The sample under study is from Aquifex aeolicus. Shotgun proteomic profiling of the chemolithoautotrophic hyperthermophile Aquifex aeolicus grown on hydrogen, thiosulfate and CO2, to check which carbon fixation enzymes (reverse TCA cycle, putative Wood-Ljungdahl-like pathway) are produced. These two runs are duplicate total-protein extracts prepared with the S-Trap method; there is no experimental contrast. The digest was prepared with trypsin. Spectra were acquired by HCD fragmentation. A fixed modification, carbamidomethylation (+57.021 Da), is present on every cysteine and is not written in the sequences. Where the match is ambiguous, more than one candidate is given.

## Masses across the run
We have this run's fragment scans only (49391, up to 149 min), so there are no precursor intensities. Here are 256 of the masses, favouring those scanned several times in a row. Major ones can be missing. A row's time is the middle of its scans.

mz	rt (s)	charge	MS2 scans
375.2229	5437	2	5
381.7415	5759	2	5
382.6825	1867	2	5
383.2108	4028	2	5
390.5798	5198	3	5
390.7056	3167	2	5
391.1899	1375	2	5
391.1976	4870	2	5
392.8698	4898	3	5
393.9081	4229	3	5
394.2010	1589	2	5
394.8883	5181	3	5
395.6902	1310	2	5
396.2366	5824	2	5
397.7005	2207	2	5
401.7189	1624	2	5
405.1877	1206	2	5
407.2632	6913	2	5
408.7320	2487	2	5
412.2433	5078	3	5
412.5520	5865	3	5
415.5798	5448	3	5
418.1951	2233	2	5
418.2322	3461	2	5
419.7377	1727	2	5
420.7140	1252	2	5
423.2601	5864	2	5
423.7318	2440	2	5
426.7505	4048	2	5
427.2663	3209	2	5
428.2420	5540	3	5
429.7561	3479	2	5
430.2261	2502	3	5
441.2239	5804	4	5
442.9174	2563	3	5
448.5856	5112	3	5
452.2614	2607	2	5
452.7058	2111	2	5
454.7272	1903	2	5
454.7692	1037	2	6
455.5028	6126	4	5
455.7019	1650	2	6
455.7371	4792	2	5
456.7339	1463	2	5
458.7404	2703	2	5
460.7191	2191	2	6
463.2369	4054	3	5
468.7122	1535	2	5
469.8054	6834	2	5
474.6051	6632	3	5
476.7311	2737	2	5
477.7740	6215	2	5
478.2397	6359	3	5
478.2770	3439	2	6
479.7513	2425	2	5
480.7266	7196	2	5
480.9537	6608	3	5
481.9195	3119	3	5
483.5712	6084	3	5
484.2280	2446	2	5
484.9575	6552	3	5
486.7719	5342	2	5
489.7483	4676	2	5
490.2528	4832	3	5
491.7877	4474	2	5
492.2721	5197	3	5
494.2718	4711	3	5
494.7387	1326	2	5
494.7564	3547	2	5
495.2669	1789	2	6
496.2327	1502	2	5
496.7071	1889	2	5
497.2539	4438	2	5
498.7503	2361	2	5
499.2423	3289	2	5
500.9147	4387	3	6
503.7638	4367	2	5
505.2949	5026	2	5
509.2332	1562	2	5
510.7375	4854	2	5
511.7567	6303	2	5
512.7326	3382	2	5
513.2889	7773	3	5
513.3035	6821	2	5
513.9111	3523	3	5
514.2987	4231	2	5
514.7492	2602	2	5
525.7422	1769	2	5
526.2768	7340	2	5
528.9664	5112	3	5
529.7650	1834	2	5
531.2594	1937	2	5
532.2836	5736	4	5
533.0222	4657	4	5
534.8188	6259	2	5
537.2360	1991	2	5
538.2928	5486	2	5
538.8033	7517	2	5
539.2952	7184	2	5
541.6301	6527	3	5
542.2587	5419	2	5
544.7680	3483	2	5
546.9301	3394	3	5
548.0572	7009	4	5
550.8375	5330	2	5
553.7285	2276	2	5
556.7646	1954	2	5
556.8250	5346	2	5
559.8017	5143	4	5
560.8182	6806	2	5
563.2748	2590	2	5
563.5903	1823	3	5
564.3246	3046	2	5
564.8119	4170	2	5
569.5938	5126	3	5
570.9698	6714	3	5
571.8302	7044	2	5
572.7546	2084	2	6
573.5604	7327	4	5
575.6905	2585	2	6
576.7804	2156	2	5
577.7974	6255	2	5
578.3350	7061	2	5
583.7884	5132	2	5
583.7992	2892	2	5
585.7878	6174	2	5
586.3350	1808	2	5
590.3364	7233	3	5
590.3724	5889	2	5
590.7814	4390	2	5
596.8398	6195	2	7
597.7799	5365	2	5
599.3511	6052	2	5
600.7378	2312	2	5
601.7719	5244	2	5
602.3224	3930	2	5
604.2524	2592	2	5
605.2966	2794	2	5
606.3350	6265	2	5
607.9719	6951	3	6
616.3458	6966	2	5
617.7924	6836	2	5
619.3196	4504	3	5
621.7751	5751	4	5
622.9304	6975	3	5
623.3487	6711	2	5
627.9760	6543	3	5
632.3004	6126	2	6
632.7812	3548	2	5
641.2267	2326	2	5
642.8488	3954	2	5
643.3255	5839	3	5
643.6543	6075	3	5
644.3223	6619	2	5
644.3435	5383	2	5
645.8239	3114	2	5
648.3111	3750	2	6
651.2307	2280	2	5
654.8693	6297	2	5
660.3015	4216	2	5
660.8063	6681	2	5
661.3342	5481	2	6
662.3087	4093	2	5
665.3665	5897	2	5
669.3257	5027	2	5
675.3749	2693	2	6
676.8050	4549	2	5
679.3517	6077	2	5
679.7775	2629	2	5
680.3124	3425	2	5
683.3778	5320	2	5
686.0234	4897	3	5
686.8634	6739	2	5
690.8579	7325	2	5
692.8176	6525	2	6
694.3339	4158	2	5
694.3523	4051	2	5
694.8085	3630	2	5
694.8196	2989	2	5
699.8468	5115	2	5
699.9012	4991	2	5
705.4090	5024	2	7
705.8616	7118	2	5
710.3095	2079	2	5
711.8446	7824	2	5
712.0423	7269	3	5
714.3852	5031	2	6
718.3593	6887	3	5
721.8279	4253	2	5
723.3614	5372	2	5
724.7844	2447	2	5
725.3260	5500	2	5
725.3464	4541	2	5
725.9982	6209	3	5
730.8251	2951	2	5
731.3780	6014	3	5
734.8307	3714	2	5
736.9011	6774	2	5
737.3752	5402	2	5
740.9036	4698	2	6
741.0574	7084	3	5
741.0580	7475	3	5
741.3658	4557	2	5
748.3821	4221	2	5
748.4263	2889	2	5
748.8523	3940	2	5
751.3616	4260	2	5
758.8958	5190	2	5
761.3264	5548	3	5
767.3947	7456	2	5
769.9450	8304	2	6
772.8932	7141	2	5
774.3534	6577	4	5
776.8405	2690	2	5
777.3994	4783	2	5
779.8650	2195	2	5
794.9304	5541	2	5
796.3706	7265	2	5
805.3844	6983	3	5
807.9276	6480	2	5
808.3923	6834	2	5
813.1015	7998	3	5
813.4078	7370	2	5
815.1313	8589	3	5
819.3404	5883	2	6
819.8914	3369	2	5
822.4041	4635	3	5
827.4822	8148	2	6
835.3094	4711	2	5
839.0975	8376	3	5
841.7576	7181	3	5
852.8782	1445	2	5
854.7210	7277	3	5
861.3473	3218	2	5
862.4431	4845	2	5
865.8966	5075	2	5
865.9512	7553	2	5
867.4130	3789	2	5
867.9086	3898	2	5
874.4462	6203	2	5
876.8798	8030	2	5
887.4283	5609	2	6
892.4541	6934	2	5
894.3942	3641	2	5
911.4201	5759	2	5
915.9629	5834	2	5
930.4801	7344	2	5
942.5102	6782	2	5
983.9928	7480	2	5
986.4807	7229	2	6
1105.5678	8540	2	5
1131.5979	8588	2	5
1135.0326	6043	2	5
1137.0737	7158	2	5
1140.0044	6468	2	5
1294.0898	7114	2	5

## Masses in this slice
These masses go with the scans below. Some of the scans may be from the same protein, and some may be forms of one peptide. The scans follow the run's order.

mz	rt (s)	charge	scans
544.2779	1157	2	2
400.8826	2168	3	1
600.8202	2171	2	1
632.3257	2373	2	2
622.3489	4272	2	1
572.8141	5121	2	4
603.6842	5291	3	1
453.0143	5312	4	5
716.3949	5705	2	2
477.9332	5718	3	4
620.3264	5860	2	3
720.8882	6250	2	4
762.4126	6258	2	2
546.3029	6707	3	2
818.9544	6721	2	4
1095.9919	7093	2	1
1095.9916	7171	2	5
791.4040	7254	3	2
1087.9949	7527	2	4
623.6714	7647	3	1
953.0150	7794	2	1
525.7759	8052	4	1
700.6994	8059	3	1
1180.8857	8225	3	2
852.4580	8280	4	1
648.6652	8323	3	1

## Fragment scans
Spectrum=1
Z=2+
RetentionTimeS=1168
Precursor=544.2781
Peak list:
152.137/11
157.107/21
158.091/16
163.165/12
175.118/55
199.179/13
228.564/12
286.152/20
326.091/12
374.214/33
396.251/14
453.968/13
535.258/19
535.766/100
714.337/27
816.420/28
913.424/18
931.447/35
Top hit: RDEAIEAGAR, leaning, 80%
Identified fragments: y(1)-H2O (157.107), y(1)-NH3 (158.091), y(1) (175.118), y(3)-NH3 (286.152), y(4) (374.214), parent-NH3 2+ (535.766), b(6) (714.337), y(8) (816.420), b(9) (913.424), y(9) (931.447)

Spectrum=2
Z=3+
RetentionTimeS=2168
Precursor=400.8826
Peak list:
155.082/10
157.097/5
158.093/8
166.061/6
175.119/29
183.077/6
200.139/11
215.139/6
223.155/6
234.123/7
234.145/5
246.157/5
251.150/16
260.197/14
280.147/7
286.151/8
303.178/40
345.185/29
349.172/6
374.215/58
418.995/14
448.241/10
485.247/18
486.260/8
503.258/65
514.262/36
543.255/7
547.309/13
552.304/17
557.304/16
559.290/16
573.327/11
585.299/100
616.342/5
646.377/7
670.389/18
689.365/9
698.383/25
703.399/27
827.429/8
Top hit: IRDEAIEAGAR, confident, 99%
Identified fragments: y(1)-NH3 (158.093), y(1) (175.119), y(2) (246.157), y(3)-NH3 (286.151), y(3) (303.178), y(4) (374.215), y(5)-H2O (485.247), y(5) (503.258), b(4) (514.262), a(5) (557.304), b(5) (585.299), y(6) (616.342), a(6) (670.389), b(6) (698.383), b(7) (827.429)

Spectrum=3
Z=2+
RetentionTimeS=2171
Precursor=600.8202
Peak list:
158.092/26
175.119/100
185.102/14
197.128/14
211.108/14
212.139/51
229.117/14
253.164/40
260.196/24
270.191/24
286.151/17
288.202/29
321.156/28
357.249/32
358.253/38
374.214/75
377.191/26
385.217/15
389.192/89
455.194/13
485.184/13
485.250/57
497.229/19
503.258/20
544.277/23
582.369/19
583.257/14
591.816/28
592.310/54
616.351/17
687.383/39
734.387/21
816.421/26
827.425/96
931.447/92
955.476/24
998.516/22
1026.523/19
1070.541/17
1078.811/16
Same neutral mass as scan 2, at another charge and at about the same time. Recurring here: that scan's b(7), y(1), y(4) and y(5).
Top hit: IRDEAIEAGAR, confident, 99%
Identified fragments: y(1)-NH3 (158.092), y(1) (175.119), b(2)-NH3 (253.164), b(2) (270.191), y(3)-NH3 (286.151), y(4) (374.214), b(3) (385.217), y(5)-H2O (485.250), b(4)-NH3 (497.229), y(5) (503.258), y(10) 2+ (544.277), parent-H2O 2+ (591.816), parent-NH3 2+ (592.310), y(7) (687.383), y(8) (816.421), b(7) (827.425), y(9) (931.447), b(9) (955.476), b(10) (1026.523)

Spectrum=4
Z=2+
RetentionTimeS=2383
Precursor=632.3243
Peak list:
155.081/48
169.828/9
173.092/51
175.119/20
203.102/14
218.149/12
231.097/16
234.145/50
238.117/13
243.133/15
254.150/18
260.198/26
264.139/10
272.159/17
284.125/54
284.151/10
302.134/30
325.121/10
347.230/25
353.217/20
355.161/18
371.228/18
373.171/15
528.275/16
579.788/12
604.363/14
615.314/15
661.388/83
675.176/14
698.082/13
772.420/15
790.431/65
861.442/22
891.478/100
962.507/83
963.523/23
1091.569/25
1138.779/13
Top hit: ATEATEGGTVISK, confident, 99%
Identified fragments: b(2)-H2O (155.081), b(2) (173.092), int(TE-CO) (203.102), int(TE) (231.097), y(2) (234.145), b(3)-H2O (284.125), b(3) (302.134), y(3) (347.230), b(4)-H2O (355.161), int(GTVI) (371.228), b(4) (373.171), y(6) (604.363), y(7) (661.388), y(8)-H2O (772.420), y(8) (790.431), y(9) (891.478), y(10) (962.507)

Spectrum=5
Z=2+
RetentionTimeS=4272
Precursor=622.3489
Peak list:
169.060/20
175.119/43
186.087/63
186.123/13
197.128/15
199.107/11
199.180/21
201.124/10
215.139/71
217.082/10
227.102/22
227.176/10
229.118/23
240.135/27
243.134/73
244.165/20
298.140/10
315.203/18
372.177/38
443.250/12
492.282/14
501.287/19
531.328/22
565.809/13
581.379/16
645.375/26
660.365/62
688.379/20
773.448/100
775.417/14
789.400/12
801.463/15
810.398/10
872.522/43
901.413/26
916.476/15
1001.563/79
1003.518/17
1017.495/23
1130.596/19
Top hit: LEEVLEEVKR, confident, 99%
Identified fragments: y(1) (175.119), int(EV-CO) (201.124), a(2) (215.139), int(EV) (229.118), b(2) (243.134), b(3) (372.177), y(8)-H2O 2+ (492.282), y(8) 2+ (501.287), y(4) (531.328), y(9) 2+ (565.809), y(5) (660.365), y(6) (773.448), y(7) (872.522), y(8) (1001.563), y(9) (1130.596)

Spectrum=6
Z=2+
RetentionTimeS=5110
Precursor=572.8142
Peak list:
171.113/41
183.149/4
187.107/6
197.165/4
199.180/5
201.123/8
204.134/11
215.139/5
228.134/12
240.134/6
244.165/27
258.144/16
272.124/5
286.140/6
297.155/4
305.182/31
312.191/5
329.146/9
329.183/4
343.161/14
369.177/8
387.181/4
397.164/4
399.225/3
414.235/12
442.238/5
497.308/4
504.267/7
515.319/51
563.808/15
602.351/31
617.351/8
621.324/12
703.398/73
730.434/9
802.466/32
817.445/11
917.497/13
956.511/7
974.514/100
Top hit: GIGDVTSPITGK, confident, 99%
Identified fragments: b(2) (171.113), y(2)-NH3 (187.107), int(VT) (201.123), y(2) (204.134), int(IT) (215.139), b(3) (228.134), int(GDV) (272.124), int(IGD) (286.140), y(3) (305.182), int(PIT) (312.191), b(4) (343.161), int(TSPI) (399.225), y(5)-H2O (497.308), y(5) (515.319), parent-H2O 2+ (563.808), y(6) (602.351), y(7) (703.398), y(8) (802.466), y(9) (917.497), y(10)-H2O (956.511), y(10) (974.514)

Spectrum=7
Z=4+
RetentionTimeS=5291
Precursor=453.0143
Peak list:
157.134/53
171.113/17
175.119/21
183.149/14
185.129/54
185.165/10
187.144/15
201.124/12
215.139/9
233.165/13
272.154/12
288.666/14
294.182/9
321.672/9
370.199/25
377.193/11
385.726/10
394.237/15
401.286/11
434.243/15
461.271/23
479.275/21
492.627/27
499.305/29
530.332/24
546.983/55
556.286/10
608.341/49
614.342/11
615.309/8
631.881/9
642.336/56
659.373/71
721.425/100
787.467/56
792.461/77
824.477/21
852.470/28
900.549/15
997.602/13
Top hit: GLYGRPPAPIKEEIIR, confident, 99%
Identified fragments: b(2) (171.113), y(1) (175.119), y(5)-NH3 2+ (321.672), int(YGR) (377.193), y(6)-NH3 2+ (385.726), y(6) 2+ (394.237), y(3) (401.286), y(13) 3+ (492.627), y(8) 2+ (499.305), y(4) (530.332), y(14) 3+ (546.983), y(11) 2+ (631.881), y(5) (659.373), y(6) (787.467), y(7) (900.549), y(8) (997.602)

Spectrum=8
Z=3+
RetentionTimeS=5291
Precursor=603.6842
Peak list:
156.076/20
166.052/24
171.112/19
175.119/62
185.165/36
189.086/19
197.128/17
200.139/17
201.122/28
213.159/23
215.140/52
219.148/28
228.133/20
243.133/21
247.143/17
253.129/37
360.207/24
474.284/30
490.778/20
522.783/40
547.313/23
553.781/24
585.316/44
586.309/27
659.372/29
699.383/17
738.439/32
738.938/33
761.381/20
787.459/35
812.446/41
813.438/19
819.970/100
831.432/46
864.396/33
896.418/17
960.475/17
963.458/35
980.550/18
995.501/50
The same neutral mass as scan 7, at another charge and at about the same time. Shared peaks include that scan's b(2), y(1) and y(5).
Top hit: GLYGRPPAPIKEEIIR, fairly confident, 90%
Identified fragments: b(2) (171.112), y(1) (175.119), y(5) (659.372), y(13) 2+ (738.439), y(13) 2+ isotope (738.938), b(8) (812.446), y(14) 2+ (819.970)

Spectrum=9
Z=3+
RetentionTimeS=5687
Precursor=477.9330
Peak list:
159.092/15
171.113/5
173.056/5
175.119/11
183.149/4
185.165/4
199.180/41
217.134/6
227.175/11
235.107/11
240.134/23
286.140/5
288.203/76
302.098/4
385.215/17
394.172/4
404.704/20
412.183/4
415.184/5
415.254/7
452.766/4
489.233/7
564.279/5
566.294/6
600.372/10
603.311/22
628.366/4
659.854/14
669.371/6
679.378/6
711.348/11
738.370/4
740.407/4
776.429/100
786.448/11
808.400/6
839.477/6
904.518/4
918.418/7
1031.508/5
Top hit: ILGDEKPIYDIR, confident, 99%
Identified fragments: int(LG) (171.113), int(GD) (173.056), y(1) (175.119), a(2) (199.180), b(2) (227.175), int(LGD) (286.140), y(2) (288.203), int(GDE) (302.098), y(3)-H2O (385.215), int(LGDE) (415.184), y(7) 2+ (452.766), int(PIYD) (489.233), b(10)-NH3 2+ (564.279), y(4) (566.294), y(10) 2+ (603.311), y(11) 2+ (659.854), y(5) (679.378), y(6) (776.429), y(7) (904.518)

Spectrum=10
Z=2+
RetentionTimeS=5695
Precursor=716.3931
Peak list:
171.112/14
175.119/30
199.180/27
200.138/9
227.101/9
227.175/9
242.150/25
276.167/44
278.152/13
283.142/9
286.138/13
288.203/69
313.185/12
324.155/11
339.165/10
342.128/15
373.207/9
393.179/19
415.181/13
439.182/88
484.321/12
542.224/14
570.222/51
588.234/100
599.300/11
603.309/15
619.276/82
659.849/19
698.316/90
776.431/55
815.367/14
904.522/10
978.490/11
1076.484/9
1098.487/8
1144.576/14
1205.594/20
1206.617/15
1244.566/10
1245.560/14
Same neutral mass as scan 9, at another charge and at about the same time. Shared peaks include that scan's b(2), y(1), y(2), y(6), y(7), y(10) 2+ and y(11) 2+.
Top hit: ILGDEKPIYDIR, confident, 99%
Identified fragments: y(1) (175.119), a(2) (199.180), b(2) (227.175), int(LGD) (286.138), y(2) (288.203), int(LGDE) (415.181), y(10) 2+ (603.309), y(11) 2+ (659.849), y(6) (776.431), y(7) (904.522), b(10) (1144.576), y(10) (1205.594)

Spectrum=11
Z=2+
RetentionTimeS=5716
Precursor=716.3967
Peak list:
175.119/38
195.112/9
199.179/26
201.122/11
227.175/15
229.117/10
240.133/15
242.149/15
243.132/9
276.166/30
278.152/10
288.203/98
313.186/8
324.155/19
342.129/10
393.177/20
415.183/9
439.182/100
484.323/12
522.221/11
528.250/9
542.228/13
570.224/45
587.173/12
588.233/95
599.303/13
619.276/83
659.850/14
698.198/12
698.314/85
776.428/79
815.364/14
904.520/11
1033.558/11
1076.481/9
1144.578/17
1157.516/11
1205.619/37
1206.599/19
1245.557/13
Same neutral mass as scan 9, in a different charge state and at about the same time. Recurring here: that scan's b(2), y(1), y(2), y(6), y(7) and y(11) 2+.
Top hit: ILGDEKPIYDIR, confident, 99%
Identified fragments: y(1) (175.119), a(2) (199.179), b(2) (227.175), y(2) (288.203), int(LGDE) (415.183), y(11) 2+ (659.850), y(6) (776.428), y(7) (904.520), y(8) (1033.558), b(10) (1144.578), y(10) (1205.619)

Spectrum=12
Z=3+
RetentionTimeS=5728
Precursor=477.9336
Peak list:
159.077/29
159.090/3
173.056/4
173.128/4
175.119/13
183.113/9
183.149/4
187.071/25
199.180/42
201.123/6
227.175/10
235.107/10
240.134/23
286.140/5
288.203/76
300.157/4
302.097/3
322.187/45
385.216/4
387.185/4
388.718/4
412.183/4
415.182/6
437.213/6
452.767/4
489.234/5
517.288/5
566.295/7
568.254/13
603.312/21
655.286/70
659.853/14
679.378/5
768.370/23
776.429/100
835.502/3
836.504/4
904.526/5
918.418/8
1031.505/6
Same neutral mass as scan 11, in a different charge state and at about the same time. Recurring here: that scan's b(2), y(1), y(2), y(6), y(7) and y(11) 2+.
Top hit: ILGDEKPIYDIR, confident, 99%
Identified fragments: int(GD) (173.056), y(1) (175.119), a(2) (199.180), b(2) (227.175), int(LGD) (286.140), y(2) (288.203), int(GDE) (302.097), y(3)-H2O (385.216), y(6) 2+ (388.718), int(LGDE) (415.182), y(7) 2+ (452.767), int(PIYD) (489.234), y(8) 2+ (517.288), y(4) (566.295), y(10) 2+ (603.312), y(11) 2+ (659.853), y(5) (679.378), y(6) (776.429), y(7) (904.526)

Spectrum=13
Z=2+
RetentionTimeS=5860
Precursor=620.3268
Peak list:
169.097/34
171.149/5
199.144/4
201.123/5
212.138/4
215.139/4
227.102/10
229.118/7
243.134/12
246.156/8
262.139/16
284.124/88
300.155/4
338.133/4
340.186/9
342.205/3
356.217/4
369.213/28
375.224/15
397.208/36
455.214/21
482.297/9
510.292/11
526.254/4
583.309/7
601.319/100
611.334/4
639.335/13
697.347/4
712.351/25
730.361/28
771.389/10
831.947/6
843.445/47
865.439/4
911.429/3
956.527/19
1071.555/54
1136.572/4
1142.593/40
Top hit: PADLLEPELDK, confident, 99%
Identified fragments: b(2) (169.097), int(DL-CO) (201.123), int(LE-CO) (215.139), int(EP) (227.102), int(DL) (229.118), int(LE) (243.134), y(2) (262.139), b(3) (284.124), int(ADL) (300.155), int(LEP) (340.186), int(DLL) (342.205), int(LLE) (356.217), a(4) (369.213), y(3) (375.224), b(4) (397.208), int(PELD) (455.214), a(5) (482.297), b(5) (510.292), y(5)-H2O (583.309), y(5) (601.319), b(6) (639.335), y(6)-H2O (712.351), y(6) (730.361), y(7) (843.445), y(8) (956.527), y(9) (1071.555), y(10) (1142.593)

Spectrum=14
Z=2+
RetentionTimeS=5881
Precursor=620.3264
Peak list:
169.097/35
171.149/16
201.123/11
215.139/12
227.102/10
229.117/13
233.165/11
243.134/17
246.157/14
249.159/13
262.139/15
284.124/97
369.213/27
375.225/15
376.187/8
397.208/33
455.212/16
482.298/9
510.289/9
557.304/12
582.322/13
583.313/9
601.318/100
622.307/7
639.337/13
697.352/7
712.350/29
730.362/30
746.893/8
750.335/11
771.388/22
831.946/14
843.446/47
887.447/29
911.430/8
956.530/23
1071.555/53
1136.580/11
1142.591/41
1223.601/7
Same precursor as scan 13 and at about the same time. Recurring here: scan 13's y(2), y(3), y(5), y(6), y(7), y(8), y(9) and y(10).
Top hit: PADLLEPELDK, confident, 99%
Identified fragments: b(2) (169.097), int(DL-CO) (201.123), int(LE-CO) (215.139), int(EP) (227.102), int(DL) (229.117), int(LE) (243.134), y(2) (262.139), b(3) (284.124), a(4) (369.213), y(3) (375.225), b(4) (397.208), int(PELD) (455.212), a(5) (482.298), b(5) (510.289), y(5)-H2O (583.313), y(5) (601.318), b(6) (639.337), y(6)-H2O (712.350), y(6) (730.362), y(7) (843.446), y(8) (956.530), y(9) (1071.555), y(10) (1142.591)

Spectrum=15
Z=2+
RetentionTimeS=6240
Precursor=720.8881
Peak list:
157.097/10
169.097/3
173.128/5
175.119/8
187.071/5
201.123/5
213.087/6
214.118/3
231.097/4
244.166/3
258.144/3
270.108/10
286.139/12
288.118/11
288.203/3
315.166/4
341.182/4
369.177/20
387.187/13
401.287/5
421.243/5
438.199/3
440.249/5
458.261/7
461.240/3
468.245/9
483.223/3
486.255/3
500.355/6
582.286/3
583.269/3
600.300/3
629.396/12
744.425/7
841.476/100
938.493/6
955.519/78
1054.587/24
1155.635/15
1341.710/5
Top hit: VGETVNPDEVLIR, confident, 99%
Identified fragments: b(2) (157.097), int(TV-CO) (173.128), y(1) (175.119), int(GE) (187.071), int(TV) (201.123), int(PD) (213.087), int(VN) (214.118), int(ET) (231.097), a(3) (258.144), int(GET-H2O) (270.108), b(3) (286.139), int(GET) (288.118), y(2) (288.203), int(TVN) (315.166), b(4)-H2O (369.177), b(4) (387.187), y(3) (401.287), y(7) 2+ (421.243), a(5) (458.261), b(5)-H2O (468.245), b(5) (486.255), y(4) (500.355), b(6)-H2O (582.286), b(6)-NH3 (583.269), b(6) (600.300), y(5) (629.396), y(6) (744.425), y(7) (841.476), y(8)-NH3 (938.493), y(8) (955.519), y(9) (1054.587), y(10) (1155.635), y(12) (1341.710)

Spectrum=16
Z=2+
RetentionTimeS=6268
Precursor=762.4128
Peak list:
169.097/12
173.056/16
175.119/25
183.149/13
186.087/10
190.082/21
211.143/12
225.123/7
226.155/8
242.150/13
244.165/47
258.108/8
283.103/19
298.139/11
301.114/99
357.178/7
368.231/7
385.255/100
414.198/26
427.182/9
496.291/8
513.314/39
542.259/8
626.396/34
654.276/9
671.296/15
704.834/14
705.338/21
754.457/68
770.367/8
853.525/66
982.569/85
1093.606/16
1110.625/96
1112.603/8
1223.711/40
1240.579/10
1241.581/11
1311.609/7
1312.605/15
Top hit: DGQLQEVQLQPIR, confident, 99%
Identified fragments: b(2) (173.056), y(1) (175.119), int(PI-CO) (183.149), int(GQ) (186.087), int(PI) (211.143), int(QL) (242.150), int(QE) (258.108), b(3)-H2O (283.103), b(3) (301.114), int(QEV) (357.178), y(3)-NH3 (368.231), y(3) (385.255), b(4) (414.198), y(4)-NH3 (496.291), y(4) (513.314), b(5) (542.259), y(5) (626.396), b(6)-NH3 (654.276), b(6) (671.296), y(6) (754.457), b(7) (770.367), y(7) (853.525), y(8) (982.569), y(9)-NH3 (1093.606), y(9) (1110.625), y(10) (1223.711)

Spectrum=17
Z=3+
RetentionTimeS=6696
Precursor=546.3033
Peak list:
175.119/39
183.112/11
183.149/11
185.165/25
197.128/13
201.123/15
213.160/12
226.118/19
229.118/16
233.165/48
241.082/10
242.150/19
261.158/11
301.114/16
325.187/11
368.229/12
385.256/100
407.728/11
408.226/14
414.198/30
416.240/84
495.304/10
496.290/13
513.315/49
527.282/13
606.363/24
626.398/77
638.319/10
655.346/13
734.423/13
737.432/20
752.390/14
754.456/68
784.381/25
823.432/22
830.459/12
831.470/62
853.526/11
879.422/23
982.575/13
Compared with scan 16, the neutral mass is about 113.08 Da heavier. Recurring here: scan 16's y(1), y(3), y(4), y(5), y(6), y(7) and y(8). Shifted by that mass: scan 16's b(3) to 414.198 (b(4) here), b(4) to 527.282 (b(5) here), b(5) to 655.346 (b(6) here), b(6) to 784.381 (b(7) here).
Top hit: LDGQLQEVQLQPIR, confident, 99%
Identified fragments: y(1) (175.119), a(2) (201.123), int(QP) (226.118), b(2) (229.118), int(QL) (242.150), int(DGQ) (301.114), y(3)-NH3 (368.229), y(3) (385.256), b(4) (414.198), y(4)-H2O (495.304), y(4)-NH3 (496.290), y(4) (513.315), b(5) (527.282), y(5) (626.398), b(6)-NH3 (638.319), b(6) (655.346), y(6)-NH3 (737.432), y(6) (754.456), b(7) (784.381), y(7) (853.526), y(8) (982.575)

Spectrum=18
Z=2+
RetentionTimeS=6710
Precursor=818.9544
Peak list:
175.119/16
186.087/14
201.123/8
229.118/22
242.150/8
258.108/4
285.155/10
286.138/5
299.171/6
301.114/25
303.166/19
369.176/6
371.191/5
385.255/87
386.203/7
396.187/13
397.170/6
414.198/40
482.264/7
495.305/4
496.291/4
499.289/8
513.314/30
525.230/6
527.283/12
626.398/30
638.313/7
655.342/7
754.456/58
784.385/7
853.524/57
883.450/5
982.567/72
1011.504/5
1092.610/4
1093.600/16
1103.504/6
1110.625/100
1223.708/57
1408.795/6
Same neutral mass as scan 17, at another charge and at about the same time. Shared peaks include scan 17's b(7), y(1), y(3), y(4), y(5), y(6), y(7) and y(8).
Top hit: LDGQLQEVQLQPIR, confident, 99%
Identified fragments: y(1) (175.119), int(GQ) (186.087), a(2) (201.123), b(2) (229.118), int(QL) (242.150), int(QE) (258.108), b(3) (286.138), int(GQL) (299.171), int(DGQ) (301.114), int(LQE) (371.191), y(3) (385.255), a(4) (386.203), b(4)-H2O (396.187), b(4)-NH3 (397.170), b(4) (414.198), y(4)-H2O (495.305), y(4)-NH3 (496.291), a(5) (499.289), y(4) (513.314), b(5) (527.283), y(5) (626.398), b(6)-NH3 (638.313), b(6) (655.342), y(6) (754.456), b(7) (784.385), y(7) (853.524), b(8) (883.450), y(8) (982.567), b(9) (1011.504), y(9)-H2O (1092.610), y(9)-NH3 (1093.600), y(9) (1110.625), y(10) (1223.708), y(12) (1408.795)

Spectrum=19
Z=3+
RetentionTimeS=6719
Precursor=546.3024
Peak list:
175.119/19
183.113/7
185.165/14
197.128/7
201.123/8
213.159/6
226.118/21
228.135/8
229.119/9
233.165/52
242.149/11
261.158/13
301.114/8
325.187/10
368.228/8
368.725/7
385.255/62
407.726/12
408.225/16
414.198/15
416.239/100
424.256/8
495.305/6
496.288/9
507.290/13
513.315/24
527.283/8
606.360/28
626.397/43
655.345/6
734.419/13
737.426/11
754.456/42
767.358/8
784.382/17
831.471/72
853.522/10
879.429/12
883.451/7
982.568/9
The same precursor as scan 17 and at about the same time. The peaks in common include scan 17's b(7), y(1), y(3), y(4), y(5), y(6), y(7) and y(8).
Top hit: LDGQLQEVQLQPIR, fairly confident, 90%
Identified fragments: y(1) (175.119), a(2) (201.123), int(QP) (226.118), int(VQ) (228.135), b(2) (229.119), int(QL) (242.149), int(DGQ) (301.114), y(3)-NH3 (368.228), y(3) (385.255), b(4) (414.198), y(4)-H2O (495.305), y(4)-NH3 (496.288), y(4) (513.315), b(5) (527.283), y(5) (626.397), b(6) (655.345), y(6)-NH3 (737.426), y(6) (754.456), b(7)-NH3 (767.358), b(7) (784.382), y(7) (853.522), b(8) (883.451), y(8) (982.568)

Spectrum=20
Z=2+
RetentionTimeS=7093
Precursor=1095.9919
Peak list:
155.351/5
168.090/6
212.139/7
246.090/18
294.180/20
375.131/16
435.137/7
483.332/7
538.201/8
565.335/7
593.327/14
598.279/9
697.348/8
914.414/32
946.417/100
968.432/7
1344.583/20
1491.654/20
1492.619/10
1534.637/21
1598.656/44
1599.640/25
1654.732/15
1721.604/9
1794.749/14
Top hit: GELPPVPM[+15.9949]EETVEETTECK, tentative, 60%
Identified fragments: int(PPV) (294.180), a(6) (565.335), b(6) (593.327), y(16)-CH4SO 2+ (914.414), y(16) 2+ (946.417), y(13) (1598.656), b(15) (1654.732), y(15) (1794.749)

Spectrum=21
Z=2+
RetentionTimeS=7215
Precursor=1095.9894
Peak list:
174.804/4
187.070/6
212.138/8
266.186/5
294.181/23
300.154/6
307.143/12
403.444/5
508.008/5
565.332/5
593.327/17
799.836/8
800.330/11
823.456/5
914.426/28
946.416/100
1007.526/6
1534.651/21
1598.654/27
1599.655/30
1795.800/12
Top hit: GELPPVPM[+15.9949]EETVEETTECK, tentative, 60%
Identified fragments: b(2) (187.070), int(PPV) (294.181), b(3) (300.154), y(2) (307.143), a(6) (565.332), b(6) (593.327), y(13) 2+ (799.836), y(13) 2+ isotope (800.330), y(16) 2+ (946.416), y(13)-CH4SO (1534.651), y(13) (1598.654), y(13) isotope (1599.655)

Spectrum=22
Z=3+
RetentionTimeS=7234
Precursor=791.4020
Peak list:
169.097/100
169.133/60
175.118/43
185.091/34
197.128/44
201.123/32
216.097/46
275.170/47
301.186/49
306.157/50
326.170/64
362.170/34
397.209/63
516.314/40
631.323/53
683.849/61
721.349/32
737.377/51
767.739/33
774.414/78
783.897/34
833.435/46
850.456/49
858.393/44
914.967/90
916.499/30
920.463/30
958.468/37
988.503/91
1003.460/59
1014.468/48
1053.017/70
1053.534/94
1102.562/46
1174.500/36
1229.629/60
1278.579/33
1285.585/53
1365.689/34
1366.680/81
Top hit: APVEFYVTVHGEQYHVQIAGK, fairly confident, 90%
Identified fragments: b(2) (169.097), y(3) (275.170), int(PVE) (326.170), b(4) (397.209), y(5) (516.314), y(12) 2+ (683.849), y(14) 2+ (783.897), y(15) 2+ (833.435), y(16) 2+ (914.967), y(17) 2+ (988.503), y(18) 2+ (1053.017), y(19) 2+ (1102.562), y(11) (1229.629), y(12) (1366.680)

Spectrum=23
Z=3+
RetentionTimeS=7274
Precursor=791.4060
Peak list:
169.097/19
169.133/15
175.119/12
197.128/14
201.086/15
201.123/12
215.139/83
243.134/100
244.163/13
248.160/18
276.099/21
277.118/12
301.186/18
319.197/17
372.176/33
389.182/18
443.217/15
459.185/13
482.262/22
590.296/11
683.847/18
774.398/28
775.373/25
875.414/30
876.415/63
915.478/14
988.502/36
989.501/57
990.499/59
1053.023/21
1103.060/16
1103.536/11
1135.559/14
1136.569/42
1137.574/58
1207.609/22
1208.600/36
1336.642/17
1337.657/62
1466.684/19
The same precursor as scan 22. The peaks in common include scan 22's b(2), y(12) 2+, y(17) 2+ and y(18) 2+.
Top hit: APVEFYVTVHGEQYHVQIAGK, tentative, 60%
Identified fragments: b(2) (169.097), y(12) 2+ (683.847), y(17) 2+ (988.502), y(18) 2+ (1053.023)

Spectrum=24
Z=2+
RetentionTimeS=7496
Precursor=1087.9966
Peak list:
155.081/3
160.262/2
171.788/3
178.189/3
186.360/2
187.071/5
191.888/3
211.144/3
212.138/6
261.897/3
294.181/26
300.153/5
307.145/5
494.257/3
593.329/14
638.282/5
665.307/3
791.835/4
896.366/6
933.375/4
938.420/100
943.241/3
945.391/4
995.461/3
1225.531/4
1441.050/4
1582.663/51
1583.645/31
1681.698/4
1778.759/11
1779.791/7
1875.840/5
Top hit: GELPPVPMEETVEETTECK, confident, 99%
Identified fragments: b(2) (187.071), int(LP) (211.144), int(PPV) (294.181), b(3) (300.153), y(2) (307.145), b(5) (494.257), b(6) (593.329), y(5) (638.282), y(13) 2+ (791.835), y(7) (896.366), y(16) 2+ (938.420), y(10) (1225.531), y(13) (1582.663), y(14) (1681.698), y(15) (1778.759), y(16) (1875.840)

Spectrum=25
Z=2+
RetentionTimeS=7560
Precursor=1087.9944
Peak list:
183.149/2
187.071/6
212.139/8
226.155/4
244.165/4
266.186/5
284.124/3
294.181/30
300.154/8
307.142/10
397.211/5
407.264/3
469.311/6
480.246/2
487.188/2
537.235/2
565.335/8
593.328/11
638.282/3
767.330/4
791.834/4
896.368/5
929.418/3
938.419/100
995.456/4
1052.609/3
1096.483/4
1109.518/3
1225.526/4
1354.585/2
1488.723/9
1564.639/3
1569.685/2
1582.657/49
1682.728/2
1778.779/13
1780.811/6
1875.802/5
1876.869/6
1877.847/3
The same precursor as scan 24. Shared peaks include scan 24's y(2), y(5), y(7), y(10), y(13), y(13) 2+, y(15) and y(16) 2+.
Top hit: GELPPVPMEETVEETTECK, confident, 99%
Identified fragments: b(2) (187.071), int(PPV) (294.181), b(3) (300.154), y(2) (307.142), b(4) (397.211), int(LPPV) (407.264), int(PMEE) (487.188), y(4) (537.235), a(6) (565.335), b(6) (593.328), y(5) (638.282), y(6) (767.330), y(13) 2+ (791.834), y(7) (896.368), y(16)-H2O 2+ (929.418), y(16) 2+ (938.419), y(9) (1096.483), y(10) (1225.526), y(11) (1354.585), y(13)-H2O (1564.639), y(13) (1582.657), y(15) (1778.779)

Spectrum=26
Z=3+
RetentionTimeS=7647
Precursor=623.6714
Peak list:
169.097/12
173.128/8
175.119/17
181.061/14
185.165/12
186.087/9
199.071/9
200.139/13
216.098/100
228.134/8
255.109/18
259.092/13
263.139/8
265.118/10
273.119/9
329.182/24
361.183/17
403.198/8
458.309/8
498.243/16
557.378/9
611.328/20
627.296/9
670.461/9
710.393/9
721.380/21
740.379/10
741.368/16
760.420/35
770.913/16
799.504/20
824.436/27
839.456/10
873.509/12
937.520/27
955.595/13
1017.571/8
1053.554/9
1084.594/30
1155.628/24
Top hit: SQIVGTQAFLNVLHGER, confident, 99%
Identified fragments: y(1) (175.119), b(2)-NH3 (199.071), int(LN-CO) (200.139), b(2) (216.098), int(LN) (228.134), b(3) (329.182), y(3) (361.183), y(4) (498.243), y(5) (611.328), y(6) (710.393), y(13) 2+ (721.380), y(14) 2+ (770.913), y(7) (824.436), y(8) (937.520), y(9) (1084.594), y(10) (1155.628)

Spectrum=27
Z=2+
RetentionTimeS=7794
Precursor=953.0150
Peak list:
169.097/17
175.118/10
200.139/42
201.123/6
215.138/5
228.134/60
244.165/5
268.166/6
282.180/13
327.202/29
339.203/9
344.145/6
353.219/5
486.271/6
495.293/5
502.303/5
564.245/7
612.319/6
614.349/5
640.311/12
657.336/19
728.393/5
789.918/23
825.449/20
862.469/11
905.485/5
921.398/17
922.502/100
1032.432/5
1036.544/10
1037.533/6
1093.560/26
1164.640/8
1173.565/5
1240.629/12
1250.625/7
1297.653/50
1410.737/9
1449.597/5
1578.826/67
Top hit: NIVPAIGFGNPPPEVVER, confident, 99%
Identified fragments: int(PA) (169.097), y(1) (175.118), a(2) (200.139), b(2) (228.134), int(VPA) (268.166), int(PAI) (282.180), b(3) (327.202), int(PAIG) (339.203), int(PAIGF) (486.271), b(5) (495.293), y(4) (502.303), y(6) (728.393), y(15) 2+ (789.918), y(7) (825.449), y(8) (922.502), y(9) (1036.544), y(10) (1093.560), y(11) (1240.629), y(12) (1297.653), y(13) (1410.737), y(15) (1578.826)

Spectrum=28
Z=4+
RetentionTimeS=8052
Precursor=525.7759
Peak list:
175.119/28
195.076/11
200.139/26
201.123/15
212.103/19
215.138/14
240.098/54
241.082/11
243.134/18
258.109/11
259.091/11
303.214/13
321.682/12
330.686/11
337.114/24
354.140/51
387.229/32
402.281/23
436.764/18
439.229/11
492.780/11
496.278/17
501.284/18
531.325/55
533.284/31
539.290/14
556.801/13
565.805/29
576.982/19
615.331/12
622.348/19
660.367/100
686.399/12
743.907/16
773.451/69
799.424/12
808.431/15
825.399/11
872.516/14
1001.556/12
Against scan 5, this peptide measures about 856.39 Da heavier. Shared peaks include that scan's y(1), y(4), y(5), y(6), y(7), y(8), y(8) 2+ and y(9) 2+.
Top hit: EQNLEDKLEEVLEEVKR, confident, 99%
Identified fragments: y(1) (175.119), int(LE-CO) (215.138), b(2)-H2O (240.098), b(2)-NH3 (241.082), int(LE) (243.134), b(2) (258.109), int(EE) (259.091), y(2) (303.214), y(5)-H2O 2+ (321.682), y(5) 2+ (330.686), b(3)-H2O (354.140), y(6) 2+ (387.229), y(3) (402.281), y(7) 2+ (436.764), y(12) 3+ (496.278), y(8) 2+ (501.284), y(4) (531.325), y(13) 3+ (539.290), y(9)-H2O 2+ (556.801), y(9) 2+ (565.805), y(14) 3+ (576.982), y(10) 2+ (622.348), y(5) (660.367), y(11) 2+ (686.399), y(12) 2+ (743.907), y(6) (773.451), y(13)-H2O 2+ (799.424), y(13) 2+ (808.431), y(7) (872.516), y(8) (1001.556)

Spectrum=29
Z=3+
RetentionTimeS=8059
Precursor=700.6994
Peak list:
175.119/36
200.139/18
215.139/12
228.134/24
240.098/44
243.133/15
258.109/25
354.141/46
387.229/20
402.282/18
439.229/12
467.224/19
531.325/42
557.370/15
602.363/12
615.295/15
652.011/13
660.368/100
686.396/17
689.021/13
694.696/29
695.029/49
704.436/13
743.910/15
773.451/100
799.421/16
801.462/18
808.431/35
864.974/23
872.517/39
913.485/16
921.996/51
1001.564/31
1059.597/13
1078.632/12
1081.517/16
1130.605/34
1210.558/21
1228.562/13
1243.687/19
Same neutral mass as scan 28, in a different charge state and at about the same time. Recurring here: that scan's y(5), y(6), y(6) 2+, y(7), y(8), y(11) 2+, y(12) 2+ and y(13) 2+.
Top hit: EQNLEDKLEEVLEEVKR, confident, 99%
Identified fragments: y(1) (175.119), int(NL-CO) (200.139), int(LE-CO) (215.139), int(NL) (228.134), b(2)-H2O (240.098), int(LE) (243.133), b(2) (258.109), b(3)-H2O (354.141), y(6) 2+ (387.229), y(3) (402.282), b(4)-H2O (467.224), y(4) (531.325), y(5) (660.368), y(11) 2+ (686.396), parent-H2O 3+ (694.696), parent-NH3 3+ (695.029), y(12) 2+ (743.910), y(6) (773.451), y(13)-H2O 2+ (799.421), y(13) 2+ (808.431), y(14) 2+ (864.974), y(7) (872.517), y(15)-NH3 2+ (913.485), y(15) 2+ (921.996), y(8) (1001.564), b(9)-H2O (1081.517), y(9) (1130.605), b(10)-H2O (1210.558), b(10) (1228.562), y(10) (1243.687)

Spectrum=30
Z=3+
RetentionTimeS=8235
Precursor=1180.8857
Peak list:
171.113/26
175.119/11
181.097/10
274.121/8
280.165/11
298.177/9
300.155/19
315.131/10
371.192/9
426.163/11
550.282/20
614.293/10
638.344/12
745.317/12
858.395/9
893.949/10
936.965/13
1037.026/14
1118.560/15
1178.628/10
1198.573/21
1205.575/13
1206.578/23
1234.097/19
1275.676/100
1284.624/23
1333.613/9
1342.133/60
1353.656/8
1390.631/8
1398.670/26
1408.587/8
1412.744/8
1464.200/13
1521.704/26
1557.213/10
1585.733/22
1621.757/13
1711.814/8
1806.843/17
Top hit: GIEAGADMIDTACYSLSGQTSHPPGETMIYVLR, confident, 99%
Identified fragments: b(2) (171.113), y(1) (175.119), b(3) (300.155), int(AGAD) (315.131), b(4) (371.192), y(11) 2+ (638.344), b(8) (745.317), b(9) (858.395), y(17) 2+ (936.965), y(19) 2+ (1037.026), y(20) 2+ (1118.560), y(10) (1178.628), y(21) 2+ (1198.573), y(22) 2+ (1234.097), y(11) (1275.676), y(23) 2+ (1284.624), y(24)-NH3 2+ (1333.613), y(24) 2+ (1342.133), y(25) 2+ (1398.670), y(12) (1412.744), y(26) 2+ (1464.200), y(27) 2+ (1521.704), y(28) 2+ (1557.213), y(29) 2+ (1585.733)

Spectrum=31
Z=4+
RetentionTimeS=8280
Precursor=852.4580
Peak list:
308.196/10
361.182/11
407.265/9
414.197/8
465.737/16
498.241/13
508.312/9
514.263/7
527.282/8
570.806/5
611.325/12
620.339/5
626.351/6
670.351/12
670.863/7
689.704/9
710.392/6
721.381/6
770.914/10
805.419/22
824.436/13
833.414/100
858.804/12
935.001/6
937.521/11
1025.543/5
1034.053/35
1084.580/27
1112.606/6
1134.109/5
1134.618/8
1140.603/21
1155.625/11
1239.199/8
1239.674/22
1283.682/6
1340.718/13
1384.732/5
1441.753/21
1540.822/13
Compared with scan 26, this peptide measures about 1537.81 Da heavier. Shared peaks include that scan's y(5), y(6), y(7), y(8), y(9), y(10), y(13) 2+ and y(14) 2+.
Top hit: VREDLGYPPLVTPTSQIVGTQAFLNVLHGER, confident, 99%
Identified fragments: int(PPL) (308.196), y(3) (361.182), int(PPLV) (407.265), int(PTSQ) (414.197), b(8) 2+ (465.737), y(4) (498.241), int(PPLVT) (508.312), b(9) 2+ (514.263), int(PTSQI) (527.282), b(10) 2+ (570.806), y(5) (611.325), b(11) 2+ (620.339), int(PTSQIV) (626.351), b(6) (670.351), b(12) 2+ (670.863), y(19) 3+ (689.704), y(6) (710.392), y(13) 2+ (721.381), y(14) 2+ (770.914), a(7) (805.419), y(7) (824.436), b(7) (833.414), y(24) 3+ (858.804), y(17) 2+ (935.001), y(8) (937.521), y(19)-NH3 2+ (1025.543), y(19) 2+ (1034.053), y(9) (1084.580), a(10) (1112.606), y(21) 2+ (1134.109), y(21) 2+ isotope (1134.618), b(10) (1140.603), y(10) (1155.625), b(11) (1239.674), y(11) (1283.682), b(12) (1340.718), y(12) (1384.732), y(13) (1441.753), y(14) (1540.822)

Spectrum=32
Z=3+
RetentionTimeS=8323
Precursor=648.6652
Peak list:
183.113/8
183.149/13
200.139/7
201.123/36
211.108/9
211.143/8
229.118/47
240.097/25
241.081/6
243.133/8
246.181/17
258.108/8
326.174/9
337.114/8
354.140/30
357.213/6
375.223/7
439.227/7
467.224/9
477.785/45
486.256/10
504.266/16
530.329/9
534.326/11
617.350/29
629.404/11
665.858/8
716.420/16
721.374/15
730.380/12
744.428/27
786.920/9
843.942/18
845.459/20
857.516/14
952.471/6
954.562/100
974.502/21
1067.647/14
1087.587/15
Against scan 28, the neutral mass is about 156.10 Da lighter. The peaks in common include scan 28's b(2). Moved by the same mass: that scan's y(3) to 246.181 (y(2) here), y(4) to 375.223 (y(3) here), y(5) to 504.266 (y(4) here), y(6) to 617.350 (y(5) here), y(7) to 716.420 (y(6) here).
Top hit: EQNLEDKLEEVLEEVK, confident, 99%
Identified fragments: b(2)-H2O (240.097), b(2)-NH3 (241.081), int(LE) (243.133), y(2) (246.181), b(2) (258.108), b(3)-H2O (354.140), y(3)-H2O (357.213), y(3) (375.223), b(4)-H2O (467.224), y(4)-H2O (486.256), y(4) (504.266), y(5) (617.350), y(11) 2+ (665.858), y(6) (716.420), y(12)-H2O 2+ (721.374), y(12) 2+ (730.380), y(13) 2+ (786.920), y(14) 2+ (843.942), y(7) (845.459), b(8)-H2O (952.471), y(8) (974.502), y(9) (1087.587)
Another precursor seems to contribute: EVLPLDVLLER (2+, m/z 648.38): b(2) (229.118), y(4) (530.329), y(6) (744.428), y(8) (954.562), y(9) (1067.647)

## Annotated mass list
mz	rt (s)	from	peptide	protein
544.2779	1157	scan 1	RDEAIEAGAR (uncertain)	oadA, if the peptide is right
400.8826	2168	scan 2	IRDEAIEAGAR	oadA
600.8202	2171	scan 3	IRDEAIEAGAR	oadA
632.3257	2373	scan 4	ATEATEGGTVISK	oadA
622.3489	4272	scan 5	LEEVLEEVKR	oadA
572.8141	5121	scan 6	GIGDVTSPITGK	oadA
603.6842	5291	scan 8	GLYGRPPAPIKEEIIR	oadA
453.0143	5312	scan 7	GLYGRPPAPIKEEIIR	oadA
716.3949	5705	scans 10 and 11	ILGDEKPIYDIR	oadA
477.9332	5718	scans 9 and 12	ILGDEKPIYDIR	oadA
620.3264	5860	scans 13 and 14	PADLLEPELDK	oadA
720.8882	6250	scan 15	VGETVNPDEVLIR	oadA
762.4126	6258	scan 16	DGQLQEVQLQPIR	oadA
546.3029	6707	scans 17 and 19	LDGQLQEVQLQPIR	oadA
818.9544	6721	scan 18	LDGQLQEVQLQPIR	oadA
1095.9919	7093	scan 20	GELPPVPM[+15.9949]EETVEETTECK (uncertain)	oadA, if the peptide is right
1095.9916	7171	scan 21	GELPPVPM[+15.9949]EETVEETTECK (uncertain)	oadA, if the peptide is right
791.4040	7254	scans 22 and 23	APVEFYVTVHGEQYHVQIAGK	oadA
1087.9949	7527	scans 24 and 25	GELPPVPMEETVEETTECK	oadA
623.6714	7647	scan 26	SQIVGTQAFLNVLHGER	oadA
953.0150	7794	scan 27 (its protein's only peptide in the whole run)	NIVPAIGFGNPPPEVVER	aq_194 (rests on one peptide)
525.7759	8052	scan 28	EQNLEDKLEEVLEEVKR	oadA
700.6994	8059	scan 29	EQNLEDKLEEVLEEVKR	oadA
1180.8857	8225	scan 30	GIEAGADMIDTACYSLSGQTSHPPGETMIYVLR	oadA
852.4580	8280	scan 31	VREDLGYPPLVTPTSQIVGTQAFLNVLHGER	oadA
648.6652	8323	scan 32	EQNLEDKLEEVLEEVK	oadA

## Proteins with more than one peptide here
- Scans 2, 3, 4, 5, 6, 7, 8, 9, 10, 11, 12, 13, 14, 15, 16, 17, 18, 19, 22, 24, 25, 26, 28, 29, 30, 31 and 32: 17 peptides of Oxaloacetate decarboxylase alpha chain (oadA, O67544). These scans cover residues 219-251, 311-358, 372-387, 389-422, 450-489, 503-516, 525-537, 543-554 and 599-611 of its 620 residues. Scans 1, 20, 21 and 23 may belong here too.